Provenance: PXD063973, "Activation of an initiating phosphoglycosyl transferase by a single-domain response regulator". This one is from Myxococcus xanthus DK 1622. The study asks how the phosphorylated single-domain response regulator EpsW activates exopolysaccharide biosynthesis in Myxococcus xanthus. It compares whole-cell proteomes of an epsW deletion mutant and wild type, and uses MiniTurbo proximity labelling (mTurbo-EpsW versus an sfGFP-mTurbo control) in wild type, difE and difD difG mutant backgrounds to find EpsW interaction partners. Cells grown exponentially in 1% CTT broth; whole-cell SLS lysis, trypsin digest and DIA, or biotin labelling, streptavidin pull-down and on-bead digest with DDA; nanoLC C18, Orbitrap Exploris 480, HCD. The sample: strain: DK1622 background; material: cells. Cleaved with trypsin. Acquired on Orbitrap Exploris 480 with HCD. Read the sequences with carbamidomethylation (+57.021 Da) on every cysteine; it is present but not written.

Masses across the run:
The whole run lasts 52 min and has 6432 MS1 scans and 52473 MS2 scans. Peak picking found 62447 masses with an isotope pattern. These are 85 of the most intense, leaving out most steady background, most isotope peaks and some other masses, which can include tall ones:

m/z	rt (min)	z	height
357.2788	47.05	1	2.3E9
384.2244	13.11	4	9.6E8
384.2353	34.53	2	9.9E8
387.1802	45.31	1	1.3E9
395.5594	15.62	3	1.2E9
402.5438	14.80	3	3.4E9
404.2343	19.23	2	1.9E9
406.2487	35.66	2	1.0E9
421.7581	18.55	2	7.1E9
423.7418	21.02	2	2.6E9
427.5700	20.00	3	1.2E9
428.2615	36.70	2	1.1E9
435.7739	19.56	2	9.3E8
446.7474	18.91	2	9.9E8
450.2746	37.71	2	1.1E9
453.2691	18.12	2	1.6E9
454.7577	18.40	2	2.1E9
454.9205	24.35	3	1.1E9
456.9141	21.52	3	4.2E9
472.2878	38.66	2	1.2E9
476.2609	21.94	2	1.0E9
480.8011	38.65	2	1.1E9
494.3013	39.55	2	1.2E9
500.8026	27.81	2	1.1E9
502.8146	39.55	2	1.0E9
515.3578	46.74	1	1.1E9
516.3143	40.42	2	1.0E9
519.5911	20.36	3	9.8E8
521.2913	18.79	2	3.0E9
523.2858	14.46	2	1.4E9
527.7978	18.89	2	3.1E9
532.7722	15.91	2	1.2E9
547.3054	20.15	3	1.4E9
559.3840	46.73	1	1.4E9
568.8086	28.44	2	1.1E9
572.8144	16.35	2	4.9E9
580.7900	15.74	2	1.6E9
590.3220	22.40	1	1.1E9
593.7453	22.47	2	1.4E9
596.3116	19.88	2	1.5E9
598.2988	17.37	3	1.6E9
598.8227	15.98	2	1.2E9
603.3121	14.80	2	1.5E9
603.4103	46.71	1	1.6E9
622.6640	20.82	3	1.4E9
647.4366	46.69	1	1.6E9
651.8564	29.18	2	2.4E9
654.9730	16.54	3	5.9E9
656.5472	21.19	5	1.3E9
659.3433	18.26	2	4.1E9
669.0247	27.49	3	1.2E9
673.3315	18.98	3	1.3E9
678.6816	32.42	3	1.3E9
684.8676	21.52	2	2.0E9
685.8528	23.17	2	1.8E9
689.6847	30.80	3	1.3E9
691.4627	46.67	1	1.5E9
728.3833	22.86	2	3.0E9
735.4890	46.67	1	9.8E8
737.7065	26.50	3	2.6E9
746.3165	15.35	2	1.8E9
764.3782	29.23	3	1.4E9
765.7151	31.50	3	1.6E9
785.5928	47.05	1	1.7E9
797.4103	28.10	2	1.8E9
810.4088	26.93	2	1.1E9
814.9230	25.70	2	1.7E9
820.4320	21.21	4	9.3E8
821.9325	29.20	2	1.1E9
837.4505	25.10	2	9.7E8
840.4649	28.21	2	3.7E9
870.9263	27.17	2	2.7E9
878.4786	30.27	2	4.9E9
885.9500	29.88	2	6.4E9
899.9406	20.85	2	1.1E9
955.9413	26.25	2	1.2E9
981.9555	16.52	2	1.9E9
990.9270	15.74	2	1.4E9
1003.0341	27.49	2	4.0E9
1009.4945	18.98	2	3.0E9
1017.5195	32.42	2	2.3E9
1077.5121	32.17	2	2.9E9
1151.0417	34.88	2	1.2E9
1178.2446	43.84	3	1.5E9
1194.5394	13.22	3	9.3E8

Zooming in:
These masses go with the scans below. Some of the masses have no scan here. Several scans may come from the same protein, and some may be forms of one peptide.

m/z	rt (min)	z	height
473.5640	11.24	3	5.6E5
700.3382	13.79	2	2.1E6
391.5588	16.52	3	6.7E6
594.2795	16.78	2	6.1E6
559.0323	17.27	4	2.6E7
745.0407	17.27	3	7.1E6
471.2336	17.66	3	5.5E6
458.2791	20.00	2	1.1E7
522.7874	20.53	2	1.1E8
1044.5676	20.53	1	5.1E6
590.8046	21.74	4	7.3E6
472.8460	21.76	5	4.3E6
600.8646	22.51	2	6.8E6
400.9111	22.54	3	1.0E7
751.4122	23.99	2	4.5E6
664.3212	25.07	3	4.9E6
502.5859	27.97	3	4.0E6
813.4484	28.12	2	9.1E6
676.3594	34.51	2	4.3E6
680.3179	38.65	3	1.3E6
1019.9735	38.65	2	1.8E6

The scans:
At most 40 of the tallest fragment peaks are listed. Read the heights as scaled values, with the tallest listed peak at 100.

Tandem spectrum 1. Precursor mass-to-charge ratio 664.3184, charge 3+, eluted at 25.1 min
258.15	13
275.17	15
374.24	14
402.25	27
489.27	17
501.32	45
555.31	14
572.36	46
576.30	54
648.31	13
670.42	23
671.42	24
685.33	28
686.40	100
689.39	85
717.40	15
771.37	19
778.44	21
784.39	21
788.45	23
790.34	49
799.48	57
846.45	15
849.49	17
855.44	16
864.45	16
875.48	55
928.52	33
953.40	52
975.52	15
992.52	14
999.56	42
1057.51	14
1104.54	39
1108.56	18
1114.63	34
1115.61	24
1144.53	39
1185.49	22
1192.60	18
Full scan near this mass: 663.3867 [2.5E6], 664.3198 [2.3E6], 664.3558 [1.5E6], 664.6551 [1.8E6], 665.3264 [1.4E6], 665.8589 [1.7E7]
Top candidate: KNMEASEYYSVLSDVQK
Reliability: 99%
Source protein: Tetratricopeptide repeat protein (MXAN_2541, Q1D9B3)
Peak assignments:
258.15	13	y2-NH3
275.17	15	y2
374.24	14	y3
402.25	27	none
489.27	17	y4
501.32	45	none
555.31	14	none
572.36	46	none
576.30	54	y5
648.31	13	none
670.42	23	none
671.42	24	none
685.33	28	none
686.40	100	none
689.39	85	y6
717.40	15	none
771.37	19	none
778.44	21	none
784.39	21	none
788.45	23	y7
790.34	49	b7
799.48	57	none
846.45	15	none
849.49	17	none
855.44	16	none
864.45	16	none
875.48	55	y8
928.52	33	none
953.40	52	b8
975.52	15	none
992.52	14	none
999.56	42	none
1057.51	14	none
1104.54	39	none
1108.56	18	none
1114.63	34	none
1115.61	24	none
1144.53	39	none
1185.49	22	b10-H2O
1192.60	18	none
Apparently also in the isolation window: LKEASTSFQAELNAVQVR/3 at m/z 664.36, with y4 501.32, y6 686.40, y7 799.48, b8 864.45, y8 928.52, y9 999.56

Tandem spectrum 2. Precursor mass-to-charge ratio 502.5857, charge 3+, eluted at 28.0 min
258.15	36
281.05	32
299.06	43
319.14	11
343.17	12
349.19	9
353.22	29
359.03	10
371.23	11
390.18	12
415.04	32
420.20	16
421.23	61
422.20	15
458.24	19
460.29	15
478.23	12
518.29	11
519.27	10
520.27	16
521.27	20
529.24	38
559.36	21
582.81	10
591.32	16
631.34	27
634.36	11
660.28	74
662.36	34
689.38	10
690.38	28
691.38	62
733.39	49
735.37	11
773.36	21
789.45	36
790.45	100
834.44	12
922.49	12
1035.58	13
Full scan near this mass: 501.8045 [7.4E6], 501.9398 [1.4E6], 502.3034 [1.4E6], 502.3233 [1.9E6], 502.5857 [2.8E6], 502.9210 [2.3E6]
Top candidate: RAN(deam)GEMLAAIEAMK
Reliability: 95%
Source protein: Tetratricopeptide repeat protein (MXAN_2541, Q1D9B3)
Peak assignments:
258.15	36	none
281.05	32	none
299.06	43	none
319.14	11	none
343.17	12	b3
349.19	9	y3
353.22	29	none
359.03	10	none
371.23	11	none
390.18	12	none
415.04	32	none
420.20	16	none
421.23	61	none
422.20	15	none
458.24	19	none
460.29	15	none
478.23	12	y4
518.29	11	none
519.27	10	none
520.27	16	none
521.27	20	none
529.24	38	b5
559.36	21	none
582.81	10	none
591.32	16	y5
631.34	27	none
634.36	11	none
660.28	74	b6
662.36	34	y6
689.38	10	none
690.38	28	none
691.38	62	none
733.39	49	y7
735.37	11	none
773.36	21	b7
789.45	36	none
790.45	100	none
834.44	12	none
922.49	12	none
1035.58	13	none

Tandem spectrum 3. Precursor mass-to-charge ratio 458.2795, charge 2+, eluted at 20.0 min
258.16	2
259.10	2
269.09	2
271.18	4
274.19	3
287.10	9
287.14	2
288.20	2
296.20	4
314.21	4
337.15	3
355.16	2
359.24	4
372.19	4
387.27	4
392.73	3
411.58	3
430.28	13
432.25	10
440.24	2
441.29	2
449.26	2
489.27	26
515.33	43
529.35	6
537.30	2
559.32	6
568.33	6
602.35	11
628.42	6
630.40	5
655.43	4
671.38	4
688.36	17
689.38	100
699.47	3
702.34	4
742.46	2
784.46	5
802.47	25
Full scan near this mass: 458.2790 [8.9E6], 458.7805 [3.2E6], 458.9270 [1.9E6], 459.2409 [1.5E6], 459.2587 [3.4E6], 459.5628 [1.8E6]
Top candidate: ILSLGPSTK
Reliability: 99%
Source protein: Tetratricopeptide repeat protein (MXAN_2541, Q1D9B3)
Peak assignments:
258.16	2	none
259.10	2	none
269.09	2	none
271.18	4	none
274.19	3	none
287.10	9	none
287.14	2	none
288.20	2	none
296.20	4	b3-H2O
314.21	4	b3
337.15	3	none
355.16	2	none
359.24	4	none
372.19	4	none
387.27	4	none
392.73	3	y8-H2O++
411.58	3	none
430.28	13	none
432.25	10	y4
440.24	2	none
441.29	2	none
449.26	2	none
489.27	26	y5
515.33	43	none
529.35	6	none
537.30	2	none
559.32	6	none
568.33	6	none
602.35	11	y6
628.42	6	none
630.40	5	none
655.43	4	none
671.38	4	y7-H2O
688.36	17	none
689.38	100	y7
699.47	3	none
702.34	4	none
742.46	2	none
784.46	5	y8-H2O
802.47	25	y8

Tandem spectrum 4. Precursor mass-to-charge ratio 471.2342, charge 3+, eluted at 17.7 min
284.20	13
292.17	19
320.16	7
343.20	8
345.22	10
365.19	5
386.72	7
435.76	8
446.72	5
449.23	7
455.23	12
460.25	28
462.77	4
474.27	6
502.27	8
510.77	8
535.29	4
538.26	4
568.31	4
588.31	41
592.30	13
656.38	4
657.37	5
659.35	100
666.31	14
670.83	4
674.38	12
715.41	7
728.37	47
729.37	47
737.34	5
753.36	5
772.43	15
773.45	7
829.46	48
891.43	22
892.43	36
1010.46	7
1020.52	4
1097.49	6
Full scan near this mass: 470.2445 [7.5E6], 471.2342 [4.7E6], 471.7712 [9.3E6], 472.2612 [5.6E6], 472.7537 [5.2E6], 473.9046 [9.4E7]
Top candidate: ASMAAHELLEDPK
Reliability: 60%
Competing matches: GGGGGGRGQGRPEGGR, 15%
More than one sequence is compatible with the scan.
Source protein: Tetratricopeptide repeat protein (MXAN_2541, Q1D9B3), if the peptide is right
Peak assignments for the leading candidate:
284.20	13	none
292.17	19	none
320.16	7	none
343.20	8	none
345.22	10	none
365.19	5	none
386.72	7	none
435.76	8	none
446.72	5	none
449.23	7	none
455.23	12	none
460.25	28	none
462.77	4	none
474.27	6	none
502.27	8	none
510.77	8	none
535.29	4	none
538.26	4	none
568.31	4	none
588.31	41	none
592.30	13	none
656.38	4	none
657.37	5	none
659.35	100	none
666.31	14	none
670.83	4	y12++
674.38	12	none
715.41	7	none
728.37	47	none
729.37	47	none
737.34	5	none
753.36	5	none
772.43	15	none
773.45	7	none
829.46	48	none
891.43	22	none
892.43	36	none
1010.46	7	none
1020.52	4	none
1097.49	6	none

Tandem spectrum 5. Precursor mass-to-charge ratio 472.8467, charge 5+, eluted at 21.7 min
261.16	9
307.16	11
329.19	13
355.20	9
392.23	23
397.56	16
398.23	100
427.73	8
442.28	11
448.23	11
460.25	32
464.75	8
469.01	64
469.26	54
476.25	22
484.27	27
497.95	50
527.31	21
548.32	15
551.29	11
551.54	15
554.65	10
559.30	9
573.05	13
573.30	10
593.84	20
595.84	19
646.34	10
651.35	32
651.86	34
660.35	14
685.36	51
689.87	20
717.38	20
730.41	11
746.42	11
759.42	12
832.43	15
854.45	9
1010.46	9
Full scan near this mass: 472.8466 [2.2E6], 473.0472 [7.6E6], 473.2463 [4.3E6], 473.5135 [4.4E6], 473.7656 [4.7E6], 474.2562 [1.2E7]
Top candidate: ASMAAHELLEDPKLAGLHTEAR
Reliability: 90%
Source protein: Tetratricopeptide repeat protein (MXAN_2541, Q1D9B3)
Peak assignments:
261.16	9	none
307.16	11	y5++
329.19	13	none
355.20	9	none
392.23	23	none
397.56	16	none
398.23	100	y11+++
427.73	8	y8++
442.28	11	none
448.23	11	none
460.25	32	none
464.75	8	none
469.01	64	none
469.26	54	none
476.25	22	y4
484.27	27	y9++
497.95	50	none
527.31	21	none
548.32	15	y10++
551.29	11	none
551.54	15	none
554.65	10	none
559.30	9	none
573.05	13	none
573.30	10	none
593.84	20	none
595.84	19	none
646.34	10	none
651.35	32	none
651.86	34	none
660.35	14	none
685.36	51	none
689.87	20	none
717.38	20	none
730.41	11	none
746.42	11	none
759.42	12	none
832.43	15	none
854.45	9	y8
1010.46	9	none

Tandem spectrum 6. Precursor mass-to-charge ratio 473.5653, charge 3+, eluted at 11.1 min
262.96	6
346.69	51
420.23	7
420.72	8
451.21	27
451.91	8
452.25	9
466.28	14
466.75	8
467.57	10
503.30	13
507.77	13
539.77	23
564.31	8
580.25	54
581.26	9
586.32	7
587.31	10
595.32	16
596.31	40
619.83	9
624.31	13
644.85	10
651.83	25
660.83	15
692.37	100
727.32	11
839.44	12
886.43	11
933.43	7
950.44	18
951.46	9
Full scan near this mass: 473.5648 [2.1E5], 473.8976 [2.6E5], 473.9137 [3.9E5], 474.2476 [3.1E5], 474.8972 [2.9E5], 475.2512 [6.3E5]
Top candidate: HANQEFPEKYR
Reliability: 99%
Source protein: Tetratricopeptide repeat protein (MXAN_2541, Q1D9B3)
Peak assignments:
262.96	6	none
346.69	51	y5++
420.23	7	y6++
420.72	8	none
451.21	27	b4
451.91	8	none
452.25	9	none
466.28	14	y3
466.75	8	none
467.57	10	none
503.30	13	none
507.77	13	none
539.77	23	y8-H2O++
564.31	8	none
580.25	54	b5
581.26	9	none
586.32	7	none
587.31	10	none
595.32	16	y4
596.31	40	none
619.83	9	none
624.31	13	none
644.85	10	none
651.83	25	none
660.83	15	none
692.37	100	y5
727.32	11	b6
839.44	12	y6
886.43	11	none
933.43	7	none
950.44	18	none
951.46	9	y7-NH3

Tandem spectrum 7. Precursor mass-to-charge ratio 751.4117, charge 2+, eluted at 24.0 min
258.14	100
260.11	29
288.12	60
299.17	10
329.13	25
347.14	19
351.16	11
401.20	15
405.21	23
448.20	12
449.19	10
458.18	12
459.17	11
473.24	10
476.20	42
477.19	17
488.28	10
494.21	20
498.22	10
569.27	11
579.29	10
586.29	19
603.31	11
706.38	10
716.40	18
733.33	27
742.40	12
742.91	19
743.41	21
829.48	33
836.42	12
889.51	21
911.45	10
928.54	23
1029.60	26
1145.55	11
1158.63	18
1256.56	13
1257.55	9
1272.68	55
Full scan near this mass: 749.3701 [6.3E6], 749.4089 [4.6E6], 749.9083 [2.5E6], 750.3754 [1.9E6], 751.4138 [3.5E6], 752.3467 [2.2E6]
Top candidate: TKNETVILDEIAR
Reliability: 99%
Source protein: Tetratricopeptide repeat protein (MXAN_2541, Q1D9B3)
Peak assignments:
258.14	100	none
260.11	29	none
288.12	60	none
299.17	10	none
329.13	25	none
347.14	19	none
351.16	11	none
401.20	15	none
405.21	23	none
448.20	12	none
449.19	10	none
458.18	12	none
459.17	11	none
473.24	10	b4
476.20	42	none
477.19	17	none
488.28	10	y4
494.21	20	none
498.22	10	none
569.27	11	none
579.29	10	none
586.29	19	y5-NH3
603.31	11	y5
706.38	10	none
716.40	18	y6
733.33	27	none
742.40	12	precursor-H2O++
742.91	19	precursor-NH3++
743.41	21	precursor-NH3++ isotope
829.48	33	y7
836.42	12	none
889.51	21	none
911.45	10	none
928.54	23	y8
1029.60	26	y9
1145.55	11	none
1158.63	18	y10
1256.56	13	none
1257.55	9	none
1272.68	55	y11

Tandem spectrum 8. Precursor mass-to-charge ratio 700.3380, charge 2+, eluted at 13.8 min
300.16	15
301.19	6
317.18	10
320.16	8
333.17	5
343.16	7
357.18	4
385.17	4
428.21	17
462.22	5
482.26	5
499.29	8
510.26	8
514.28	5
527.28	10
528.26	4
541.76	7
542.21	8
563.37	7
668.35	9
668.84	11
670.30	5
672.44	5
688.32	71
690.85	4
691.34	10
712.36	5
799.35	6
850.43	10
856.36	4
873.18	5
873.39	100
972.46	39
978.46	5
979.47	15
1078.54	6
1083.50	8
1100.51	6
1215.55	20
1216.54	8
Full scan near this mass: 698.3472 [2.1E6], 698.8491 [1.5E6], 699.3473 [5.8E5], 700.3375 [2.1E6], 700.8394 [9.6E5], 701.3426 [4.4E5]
Top candidate: ALDQVGQPEEADK
Reliability: 99%
Source protein: Tetratricopeptide repeat protein (MXAN_2541, Q1D9B3)
Peak assignments:
300.16	15	b3
301.19	6	none
317.18	10	none
320.16	8	none
333.17	5	y3
343.16	7	DQV internal
357.18	4	LDQ internal
385.17	4	none
428.21	17	b4
462.22	5	y4
482.26	5	none
499.29	8	a5
510.26	8	b5-NH3
514.28	5	none
527.28	10	b5
528.26	4	none
541.76	7	y10-H2O++
542.21	8	PEEAD internal
563.37	7	none
668.35	9	none
668.84	11	none
670.30	5	y6-H2O
672.44	5	none
688.32	71	y6
690.85	4	none
691.34	10	precursor-H2O++
712.36	5	b7
799.35	6	y7-NH3
850.43	10	none
856.36	4	none
873.18	5	none
873.39	100	y8
972.46	39	y9
978.46	5	none
979.47	15	none
1078.54	6	none
1083.50	8	y10-NH3
1100.51	6	y10
1215.55	20	y11
1216.54	8	none

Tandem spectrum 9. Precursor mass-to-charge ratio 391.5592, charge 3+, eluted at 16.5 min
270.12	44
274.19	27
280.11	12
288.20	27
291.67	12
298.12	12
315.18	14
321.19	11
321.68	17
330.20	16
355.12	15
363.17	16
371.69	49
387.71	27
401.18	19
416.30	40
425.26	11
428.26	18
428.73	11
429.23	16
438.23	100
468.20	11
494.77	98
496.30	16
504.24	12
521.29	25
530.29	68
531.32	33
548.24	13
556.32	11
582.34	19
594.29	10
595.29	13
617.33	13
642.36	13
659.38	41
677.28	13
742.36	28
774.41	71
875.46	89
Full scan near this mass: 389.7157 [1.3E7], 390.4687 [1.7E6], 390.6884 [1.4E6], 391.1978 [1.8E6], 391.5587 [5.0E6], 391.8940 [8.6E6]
Top candidate: LALTDQDLRK
Reliability: 99%
Source protein: Tetratricopeptide repeat protein (MXAN_2541, Q1D9B3)
Peak assignments:
270.12	44	none
274.19	27	none
280.11	12	none
288.20	27	none
291.67	12	none
298.12	12	none
315.18	14	none
321.19	11	y5-H2O++
321.68	17	y5-NH3++
330.20	16	y5++
355.12	15	none
363.17	16	none
371.69	49	none
387.71	27	y6++
401.18	19	none
416.30	40	y3
425.26	11	none
428.26	18	none
428.73	11	none
429.23	16	y7-H2O++
438.23	100	y7++
468.20	11	none
494.77	98	y8++
496.30	16	none
504.24	12	none
521.29	25	y9-H2O++
530.29	68	y9++
531.32	33	y4
548.24	13	none
556.32	11	none
582.34	19	none
594.29	10	none
595.29	13	none
617.33	13	none
642.36	13	none
659.38	41	y5
677.28	13	none
742.36	28	none
774.41	71	y6
875.46	89	y7

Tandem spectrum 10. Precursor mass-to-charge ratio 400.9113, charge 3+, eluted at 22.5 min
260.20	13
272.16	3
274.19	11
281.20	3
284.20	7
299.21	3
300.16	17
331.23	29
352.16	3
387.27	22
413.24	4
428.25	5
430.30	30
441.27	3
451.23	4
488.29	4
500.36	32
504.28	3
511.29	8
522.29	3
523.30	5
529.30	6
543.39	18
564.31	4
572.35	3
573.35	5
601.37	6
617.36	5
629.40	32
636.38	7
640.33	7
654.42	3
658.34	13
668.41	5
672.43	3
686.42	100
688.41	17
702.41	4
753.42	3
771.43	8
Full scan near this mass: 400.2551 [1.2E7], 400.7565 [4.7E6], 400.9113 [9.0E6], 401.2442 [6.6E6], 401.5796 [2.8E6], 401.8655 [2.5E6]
Top candidate: GKLETELVALK
Reliability: 99%
Source protein: Tetratricopeptide repeat protein (MXAN_2541, Q1D9B3)
Peak assignments:
260.20	13	y2
272.16	3	none
274.19	11	none
281.20	3	b3-H2O
284.20	7	LVA internal
299.21	3	b3
300.16	17	none
331.23	29	y3
352.16	3	none
387.27	22	none
413.24	4	ELVA internal
428.25	5	b4
430.30	30	y4
441.27	3	none
451.23	4	none
488.29	4	none
500.36	32	none
504.28	3	none
511.29	8	b5-H2O
522.29	3	none
523.30	5	none
529.30	6	b5
543.39	18	y5
564.31	4	none
572.35	3	y10++
573.35	5	none
601.37	6	none
617.36	5	none
629.40	32	none
636.38	7	none
640.33	7	b6-H2O
654.42	3	y6-H2O
658.34	13	b6
668.41	5	none
672.43	3	y6
686.42	100	none
688.41	17	none
702.41	4	none
753.42	3	b7-H2O
771.43	8	b7

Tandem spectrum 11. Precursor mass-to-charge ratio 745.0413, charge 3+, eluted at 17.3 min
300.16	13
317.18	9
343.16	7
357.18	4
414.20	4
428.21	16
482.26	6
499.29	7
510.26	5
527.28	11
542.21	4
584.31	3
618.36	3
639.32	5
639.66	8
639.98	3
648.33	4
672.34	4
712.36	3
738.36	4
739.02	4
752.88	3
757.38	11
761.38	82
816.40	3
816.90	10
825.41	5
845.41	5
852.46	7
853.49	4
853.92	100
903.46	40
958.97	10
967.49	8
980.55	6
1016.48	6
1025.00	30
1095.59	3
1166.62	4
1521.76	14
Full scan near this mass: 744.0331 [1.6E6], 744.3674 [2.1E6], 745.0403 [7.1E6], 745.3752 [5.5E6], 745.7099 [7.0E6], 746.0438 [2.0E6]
Against scan 8, this peptide measures about 833.44 Da heavier. Recurring here: that scan's b3, b4, b5 and b7. Shifted by that mass: that scan's y3 to 1166.62 (y10 here), y6 to 1521.76 (y13 here).
Top candidate: ALDQVGQPEEADKSFSEVKR
Reliability: 99%
Source protein: Tetratricopeptide repeat protein (MXAN_2541, Q1D9B3)
Peak assignments:
300.16	13	b3
317.18	9	none
343.16	7	DQV internal
357.18	4	none
414.20	4	none
428.21	16	b4
482.26	6	y8-NH3++
499.29	7	a5
510.26	5	b5-NH3
527.28	11	b5
542.21	4	PEEAD internal
584.31	3	b6
618.36	3	y5
639.32	5	y11-H2O++
639.66	8	none
639.98	3	none
648.33	4	y11++
672.34	4	none
712.36	3	b7
738.36	4	none
739.02	4	none
752.88	3	none
757.38	11	none
761.38	82	y13++
816.40	3	y14-H2O++
816.90	10	y14-NH3++
825.41	5	y14++
845.41	5	y15-NH3++
852.46	7	y7
853.49	4	none
853.92	100	y15++
903.46	40	y16++
958.97	10	y17-NH3++
967.49	8	y17++
980.55	6	y8
1016.48	6	y18-NH3++
1025.00	30	y18++
1095.59	3	y9
1166.62	4	y10
1521.76	14	y13

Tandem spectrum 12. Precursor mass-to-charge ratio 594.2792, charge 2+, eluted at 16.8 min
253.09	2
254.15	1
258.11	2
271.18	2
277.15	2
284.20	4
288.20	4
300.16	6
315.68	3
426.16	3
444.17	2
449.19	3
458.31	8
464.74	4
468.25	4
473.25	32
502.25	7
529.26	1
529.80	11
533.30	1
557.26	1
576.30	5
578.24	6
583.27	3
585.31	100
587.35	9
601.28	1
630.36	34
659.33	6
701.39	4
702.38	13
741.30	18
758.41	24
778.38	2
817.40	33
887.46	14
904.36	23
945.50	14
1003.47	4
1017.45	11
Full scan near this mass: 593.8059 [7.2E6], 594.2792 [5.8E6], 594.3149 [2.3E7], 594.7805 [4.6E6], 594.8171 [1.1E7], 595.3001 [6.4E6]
Top candidate: AVIYYENCR
Reliability: 99%
Source protein: Tetratricopeptide repeat protein (MXAN_2541, Q1D9B3)
Peak assignments:
253.09	2	none
254.15	1	none
258.11	2	none
271.18	2	none
277.15	2	none
284.20	4	b3
288.20	4	none
300.16	6	none
315.68	3	none
426.16	3	none
444.17	2	y6-NH3++
449.19	3	y3
458.31	8	none
464.74	4	none
468.25	4	none
473.25	32	none
502.25	7	none
529.26	1	none
529.80	11	none
533.30	1	none
557.26	1	none
576.30	5	none
578.24	6	y4
583.27	3	none
585.31	100	none
587.35	9	none
601.28	1	none
630.36	34	none
659.33	6	none
701.39	4	none
702.38	13	none
741.30	18	y5
758.41	24	none
778.38	2	none
817.40	33	none
887.46	14	none
904.36	23	y6
945.50	14	none
1003.47	4	none
1017.45	11	y7
Apparently also in the isolation window: ELKDDEGILR/2 at m/z 594.32, with y2 288.20, y4 458.31, y5 587.35, b5 601.28, y6 702.38, y7 817.40, y8 945.50

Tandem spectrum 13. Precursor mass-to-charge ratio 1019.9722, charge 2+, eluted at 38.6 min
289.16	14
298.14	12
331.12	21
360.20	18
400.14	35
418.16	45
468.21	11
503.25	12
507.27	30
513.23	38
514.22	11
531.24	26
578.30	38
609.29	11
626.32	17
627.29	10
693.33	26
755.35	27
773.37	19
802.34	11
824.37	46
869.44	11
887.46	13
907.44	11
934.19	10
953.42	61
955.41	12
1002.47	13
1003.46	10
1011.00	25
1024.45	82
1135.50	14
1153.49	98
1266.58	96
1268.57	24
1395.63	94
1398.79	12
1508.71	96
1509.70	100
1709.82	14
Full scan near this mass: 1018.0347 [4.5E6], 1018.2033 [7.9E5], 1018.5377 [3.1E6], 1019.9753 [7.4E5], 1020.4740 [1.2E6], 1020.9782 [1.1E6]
Top candidate: TNDSILELEAEMDAFANR
Reliability: 99%
Source protein: Tetratricopeptide repeat protein (MXAN_2541, Q1D9B3)
Peak assignments:
289.16	14	y2
298.14	12	none
331.12	21	b3
360.20	18	y3
400.14	35	b4-H2O
418.16	45	b4
468.21	11	none
503.25	12	a5
507.27	30	y4
513.23	38	b5-H2O
514.22	11	b5-NH3
531.24	26	b5
578.30	38	y5
609.29	11	none
626.32	17	b6-H2O
627.29	10	b6-NH3
693.33	26	y6
755.35	27	b7-H2O
773.37	19	b7
802.34	11	none
824.37	46	y7
869.44	11	none
887.46	13	none
907.44	11	none
934.19	10	none
953.42	61	y8
955.41	12	none
1002.47	13	none
1003.46	10	none
1011.00	25	none
1024.45	82	y9
1135.50	14	y10-H2O
1153.49	98	y10
1266.58	96	y11
1268.57	24	none
1395.63	94	y12
1398.79	12	none
1508.71	96	y13
1509.70	100	none
1709.82	14	none

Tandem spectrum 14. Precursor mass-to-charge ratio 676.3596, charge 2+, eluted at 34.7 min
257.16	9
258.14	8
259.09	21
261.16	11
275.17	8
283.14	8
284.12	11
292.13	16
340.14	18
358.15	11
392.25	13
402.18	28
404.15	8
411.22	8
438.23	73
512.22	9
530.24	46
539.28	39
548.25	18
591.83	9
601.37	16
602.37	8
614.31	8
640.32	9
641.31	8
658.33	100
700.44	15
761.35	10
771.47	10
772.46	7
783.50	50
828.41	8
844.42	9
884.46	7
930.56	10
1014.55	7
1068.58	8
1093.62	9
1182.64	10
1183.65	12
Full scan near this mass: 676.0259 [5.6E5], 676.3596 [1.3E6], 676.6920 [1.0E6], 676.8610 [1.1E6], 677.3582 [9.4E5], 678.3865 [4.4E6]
Top candidate: EEYFPEALILK
Reliability: 90%
Source protein: Tetratricopeptide repeat protein (MXAN_2541, Q1D9B3)
Peak assignments:
257.16	9	none
258.14	8	none
259.09	21	b2
261.16	11	none
275.17	8	none
283.14	8	none
284.12	11	none
292.13	16	none
340.14	18	none
358.15	11	none
392.25	13	y7++
402.18	28	none
404.15	8	b3-H2O
411.22	8	none
438.23	73	none
512.22	9	none
530.24	46	none
539.28	39	none
548.25	18	none
591.83	9	none
601.37	16	none
602.37	8	none
614.31	8	none
640.32	9	none
641.31	8	none
658.33	100	none
700.44	15	none
761.35	10	none
771.47	10	none
772.46	7	none
783.50	50	y7
828.41	8	none
844.42	9	none
884.46	7	none
930.56	10	y8
1014.55	7	none
1068.58	8	none
1093.62	9	y9
1182.64	10	none
1183.65	12	none

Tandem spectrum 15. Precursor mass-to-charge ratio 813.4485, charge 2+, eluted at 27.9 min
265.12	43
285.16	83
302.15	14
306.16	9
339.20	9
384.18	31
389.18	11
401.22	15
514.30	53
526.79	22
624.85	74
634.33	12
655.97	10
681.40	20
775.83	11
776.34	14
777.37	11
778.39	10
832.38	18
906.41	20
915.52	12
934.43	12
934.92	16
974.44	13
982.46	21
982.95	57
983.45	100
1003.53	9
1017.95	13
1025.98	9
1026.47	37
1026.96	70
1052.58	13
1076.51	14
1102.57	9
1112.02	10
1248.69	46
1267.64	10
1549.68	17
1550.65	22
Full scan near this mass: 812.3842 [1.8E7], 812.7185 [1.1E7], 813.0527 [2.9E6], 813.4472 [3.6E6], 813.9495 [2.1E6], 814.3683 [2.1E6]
Top candidate: TYLPVHDQLEALVK
Reliability: 90%
Source protein: Tetratricopeptide repeat protein (MXAN_2541, Q1D9B3)
Peak assignments:
265.12	43	b2
285.16	83	none
302.15	14	none
306.16	9	none
339.20	9	none
384.18	31	none
389.18	11	none
401.22	15	none
514.30	53	none
526.79	22	y9++
624.85	74	y11++
634.33	12	b11++
655.97	10	none
681.40	20	y12++
775.83	11	none
776.34	14	none
777.37	11	none
778.39	10	none
832.38	18	none
906.41	20	none
915.52	12	y8
934.43	12	none
934.92	16	none
974.44	13	none
982.46	21	none
982.95	57	none
983.45	100	none
1003.53	9	none
1017.95	13	none
1025.98	9	none
1026.47	37	none
1026.96	70	none
1052.58	13	y9
1076.51	14	none
1102.57	9	none
1112.02	10	none
1248.69	46	y11
1267.64	10	b11
1549.68	17	none
1550.65	22	none

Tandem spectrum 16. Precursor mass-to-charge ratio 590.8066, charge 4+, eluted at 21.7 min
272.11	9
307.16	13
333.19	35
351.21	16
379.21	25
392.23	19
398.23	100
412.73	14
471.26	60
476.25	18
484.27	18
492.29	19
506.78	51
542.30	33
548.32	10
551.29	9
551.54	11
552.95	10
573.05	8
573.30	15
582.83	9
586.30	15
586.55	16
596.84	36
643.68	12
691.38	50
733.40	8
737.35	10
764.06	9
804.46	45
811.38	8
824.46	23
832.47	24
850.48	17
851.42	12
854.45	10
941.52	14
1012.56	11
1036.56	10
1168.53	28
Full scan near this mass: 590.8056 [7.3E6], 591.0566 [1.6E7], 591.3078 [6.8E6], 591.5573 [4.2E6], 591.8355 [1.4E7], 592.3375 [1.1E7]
Same neutral mass as scan 5, in a different charge state and at about the same time. Shared peaks include scan 5's y4, y5++, y8, y9++, y10++ and y11+++.
Top candidate: ASMAAHELLEDPKLAGLHTEAR
Reliability: 90%
Source protein: Tetratricopeptide repeat protein (MXAN_2541, Q1D9B3)
Peak assignments:
272.11	9	b3-H2O
307.16	13	y5++
333.19	35	none
351.21	16	none
379.21	25	AGLH internal
392.23	19	none
398.23	100	y11+++
412.73	14	none
471.26	60	none
476.25	18	y4
484.27	18	y9++
492.29	19	none
506.78	51	none
542.30	33	none
548.32	10	y10++
551.29	9	y20++++
551.54	11	y20++++ isotope
552.95	10	none
573.05	8	y21++++
573.30	15	y21++++ isotope
582.83	9	none
586.30	15	precursor-H2O++++
586.55	16	precursor-NH3++++
596.84	36	y11++
643.68	12	y17+++
691.38	50	none
733.40	8	none
737.35	10	none
764.06	9	none
804.46	45	none
811.38	8	b8
824.46	23	none
832.47	24	none
850.48	17	none
851.42	12	none
854.45	10	y8
941.52	14	none
1012.56	11	none
1036.56	10	none
1168.53	28	b11

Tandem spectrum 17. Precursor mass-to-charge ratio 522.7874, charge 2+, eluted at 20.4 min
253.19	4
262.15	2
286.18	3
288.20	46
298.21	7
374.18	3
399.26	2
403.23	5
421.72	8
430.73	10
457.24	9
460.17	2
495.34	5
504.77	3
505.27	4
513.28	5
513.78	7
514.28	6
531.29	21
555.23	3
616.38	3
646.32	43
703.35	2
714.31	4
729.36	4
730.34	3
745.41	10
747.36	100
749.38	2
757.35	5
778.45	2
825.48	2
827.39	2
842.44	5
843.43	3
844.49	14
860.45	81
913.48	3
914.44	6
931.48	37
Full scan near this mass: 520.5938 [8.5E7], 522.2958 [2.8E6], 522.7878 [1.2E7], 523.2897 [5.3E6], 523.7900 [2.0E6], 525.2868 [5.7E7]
Against scan 9, the neutral mass is about 128.10 Da lighter. Moved by the same mass: scan 9's y3 to 288.20 (y2 here), y4 to 403.23 (y3 here), y5 to 531.29 (y4 here), y6 to 646.32 (y5 here), y7 to 747.36 (y6 here).
Top candidate: LALTDQDLR
Reliability: 99%
Source protein: Tetratricopeptide repeat protein (MXAN_2541, Q1D9B3)
Peak assignments:
253.19	4	none
262.15	2	none
286.18	3	ALT internal
288.20	46	y2
298.21	7	b3
374.18	3	y6++
399.26	2	b4
403.23	5	y3
421.72	8	y7-H2O++
430.73	10	y7++
457.24	9	y8-H2O++
460.17	2	TDQD internal
495.34	5	none
504.77	3	none
505.27	4	none
513.28	5	y4-H2O
513.78	7	precursor-H2O++
514.28	6	precursor-NH3++
531.29	21	y4
555.23	3	none
616.38	3	none
646.32	43	y5
703.35	2	none
714.31	4	none
729.36	4	y6-H2O
730.34	3	y6-NH3
745.41	10	none
747.36	100	y6
749.38	2	none
757.35	5	none
778.45	2	none
825.48	2	none
827.39	2	none
842.44	5	y7-H2O
843.43	3	y7-NH3
844.49	14	none
860.45	81	y7
913.48	3	none
914.44	6	none
931.48	37	y8

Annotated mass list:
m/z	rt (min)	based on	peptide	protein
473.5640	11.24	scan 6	HANQEFPEKYR	Tetratricopeptide repeat protein (Q1D9B3)
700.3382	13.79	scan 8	ALDQVGQPEEADK	Tetratricopeptide repeat protein (Q1D9B3)
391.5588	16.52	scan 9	LALTDQDLRK	Tetratricopeptide repeat protein (Q1D9B3)
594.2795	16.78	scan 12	AVIYYENCR	Tetratricopeptide repeat protein (Q1D9B3)
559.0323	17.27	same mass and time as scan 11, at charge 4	ALDQVGQPEEADKSFSEVKR	Tetratricopeptide repeat protein (Q1D9B3)
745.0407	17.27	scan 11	ALDQVGQPEEADKSFSEVKR	Tetratricopeptide repeat protein (Q1D9B3)
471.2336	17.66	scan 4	ASMAAHELLEDPK (uncertain)	Tetratricopeptide repeat protein (Q1D9B3), if the peptide is right
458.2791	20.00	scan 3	ILSLGPSTK	Tetratricopeptide repeat protein (Q1D9B3)
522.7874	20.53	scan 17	LALTDQDLR	Tetratricopeptide repeat protein (Q1D9B3)
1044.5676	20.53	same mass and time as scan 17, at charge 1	LALTDQDLR	Tetratricopeptide repeat protein (Q1D9B3)
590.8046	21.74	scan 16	ASMAAHELLEDPKLAGLHTEAR	Tetratricopeptide repeat protein (Q1D9B3)
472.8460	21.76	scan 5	ASMAAHELLEDPKLAGLHTEAR	Tetratricopeptide repeat protein (Q1D9B3)
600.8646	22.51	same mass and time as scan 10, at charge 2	GKLETELVALK	Tetratricopeptide repeat protein (Q1D9B3)
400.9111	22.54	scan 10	GKLETELVALK	Tetratricopeptide repeat protein (Q1D9B3)
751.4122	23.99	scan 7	TKNETVILDEIAR	Tetratricopeptide repeat protein (Q1D9B3)
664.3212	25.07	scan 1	KNMEASEYYSVLSDVQK	Tetratricopeptide repeat protein (Q1D9B3)
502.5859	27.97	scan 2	RAN(deam)GEMLAAIEAMK	Tetratricopeptide repeat protein (Q1D9B3)
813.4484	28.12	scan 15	TYLPVHDQLEALVK	Tetratricopeptide repeat protein (Q1D9B3)
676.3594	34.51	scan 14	EEYFPEALILK	Tetratricopeptide repeat protein (Q1D9B3)
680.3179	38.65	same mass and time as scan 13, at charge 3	TNDSILELEAEMDAFANR	Tetratricopeptide repeat protein (Q1D9B3)
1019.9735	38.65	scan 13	TNDSILELEAEMDAFANR	Tetratricopeptide repeat protein (Q1D9B3)

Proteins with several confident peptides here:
- Scans 1, 2, 3, 5, 6, 7, 8, 9, 10, 11, 12, 13, 14, 15, 16 and 17: 15 peptides of Tetratricopeptide repeat protein (MXAN_2541, Q1D9B3). These scans cover residues 161-182, 205-213, 229-252, 269-288, 325-338, 430-449, 463-493, 514-541 and 575-585 of its 673 residues. Scan 4 may belong here too.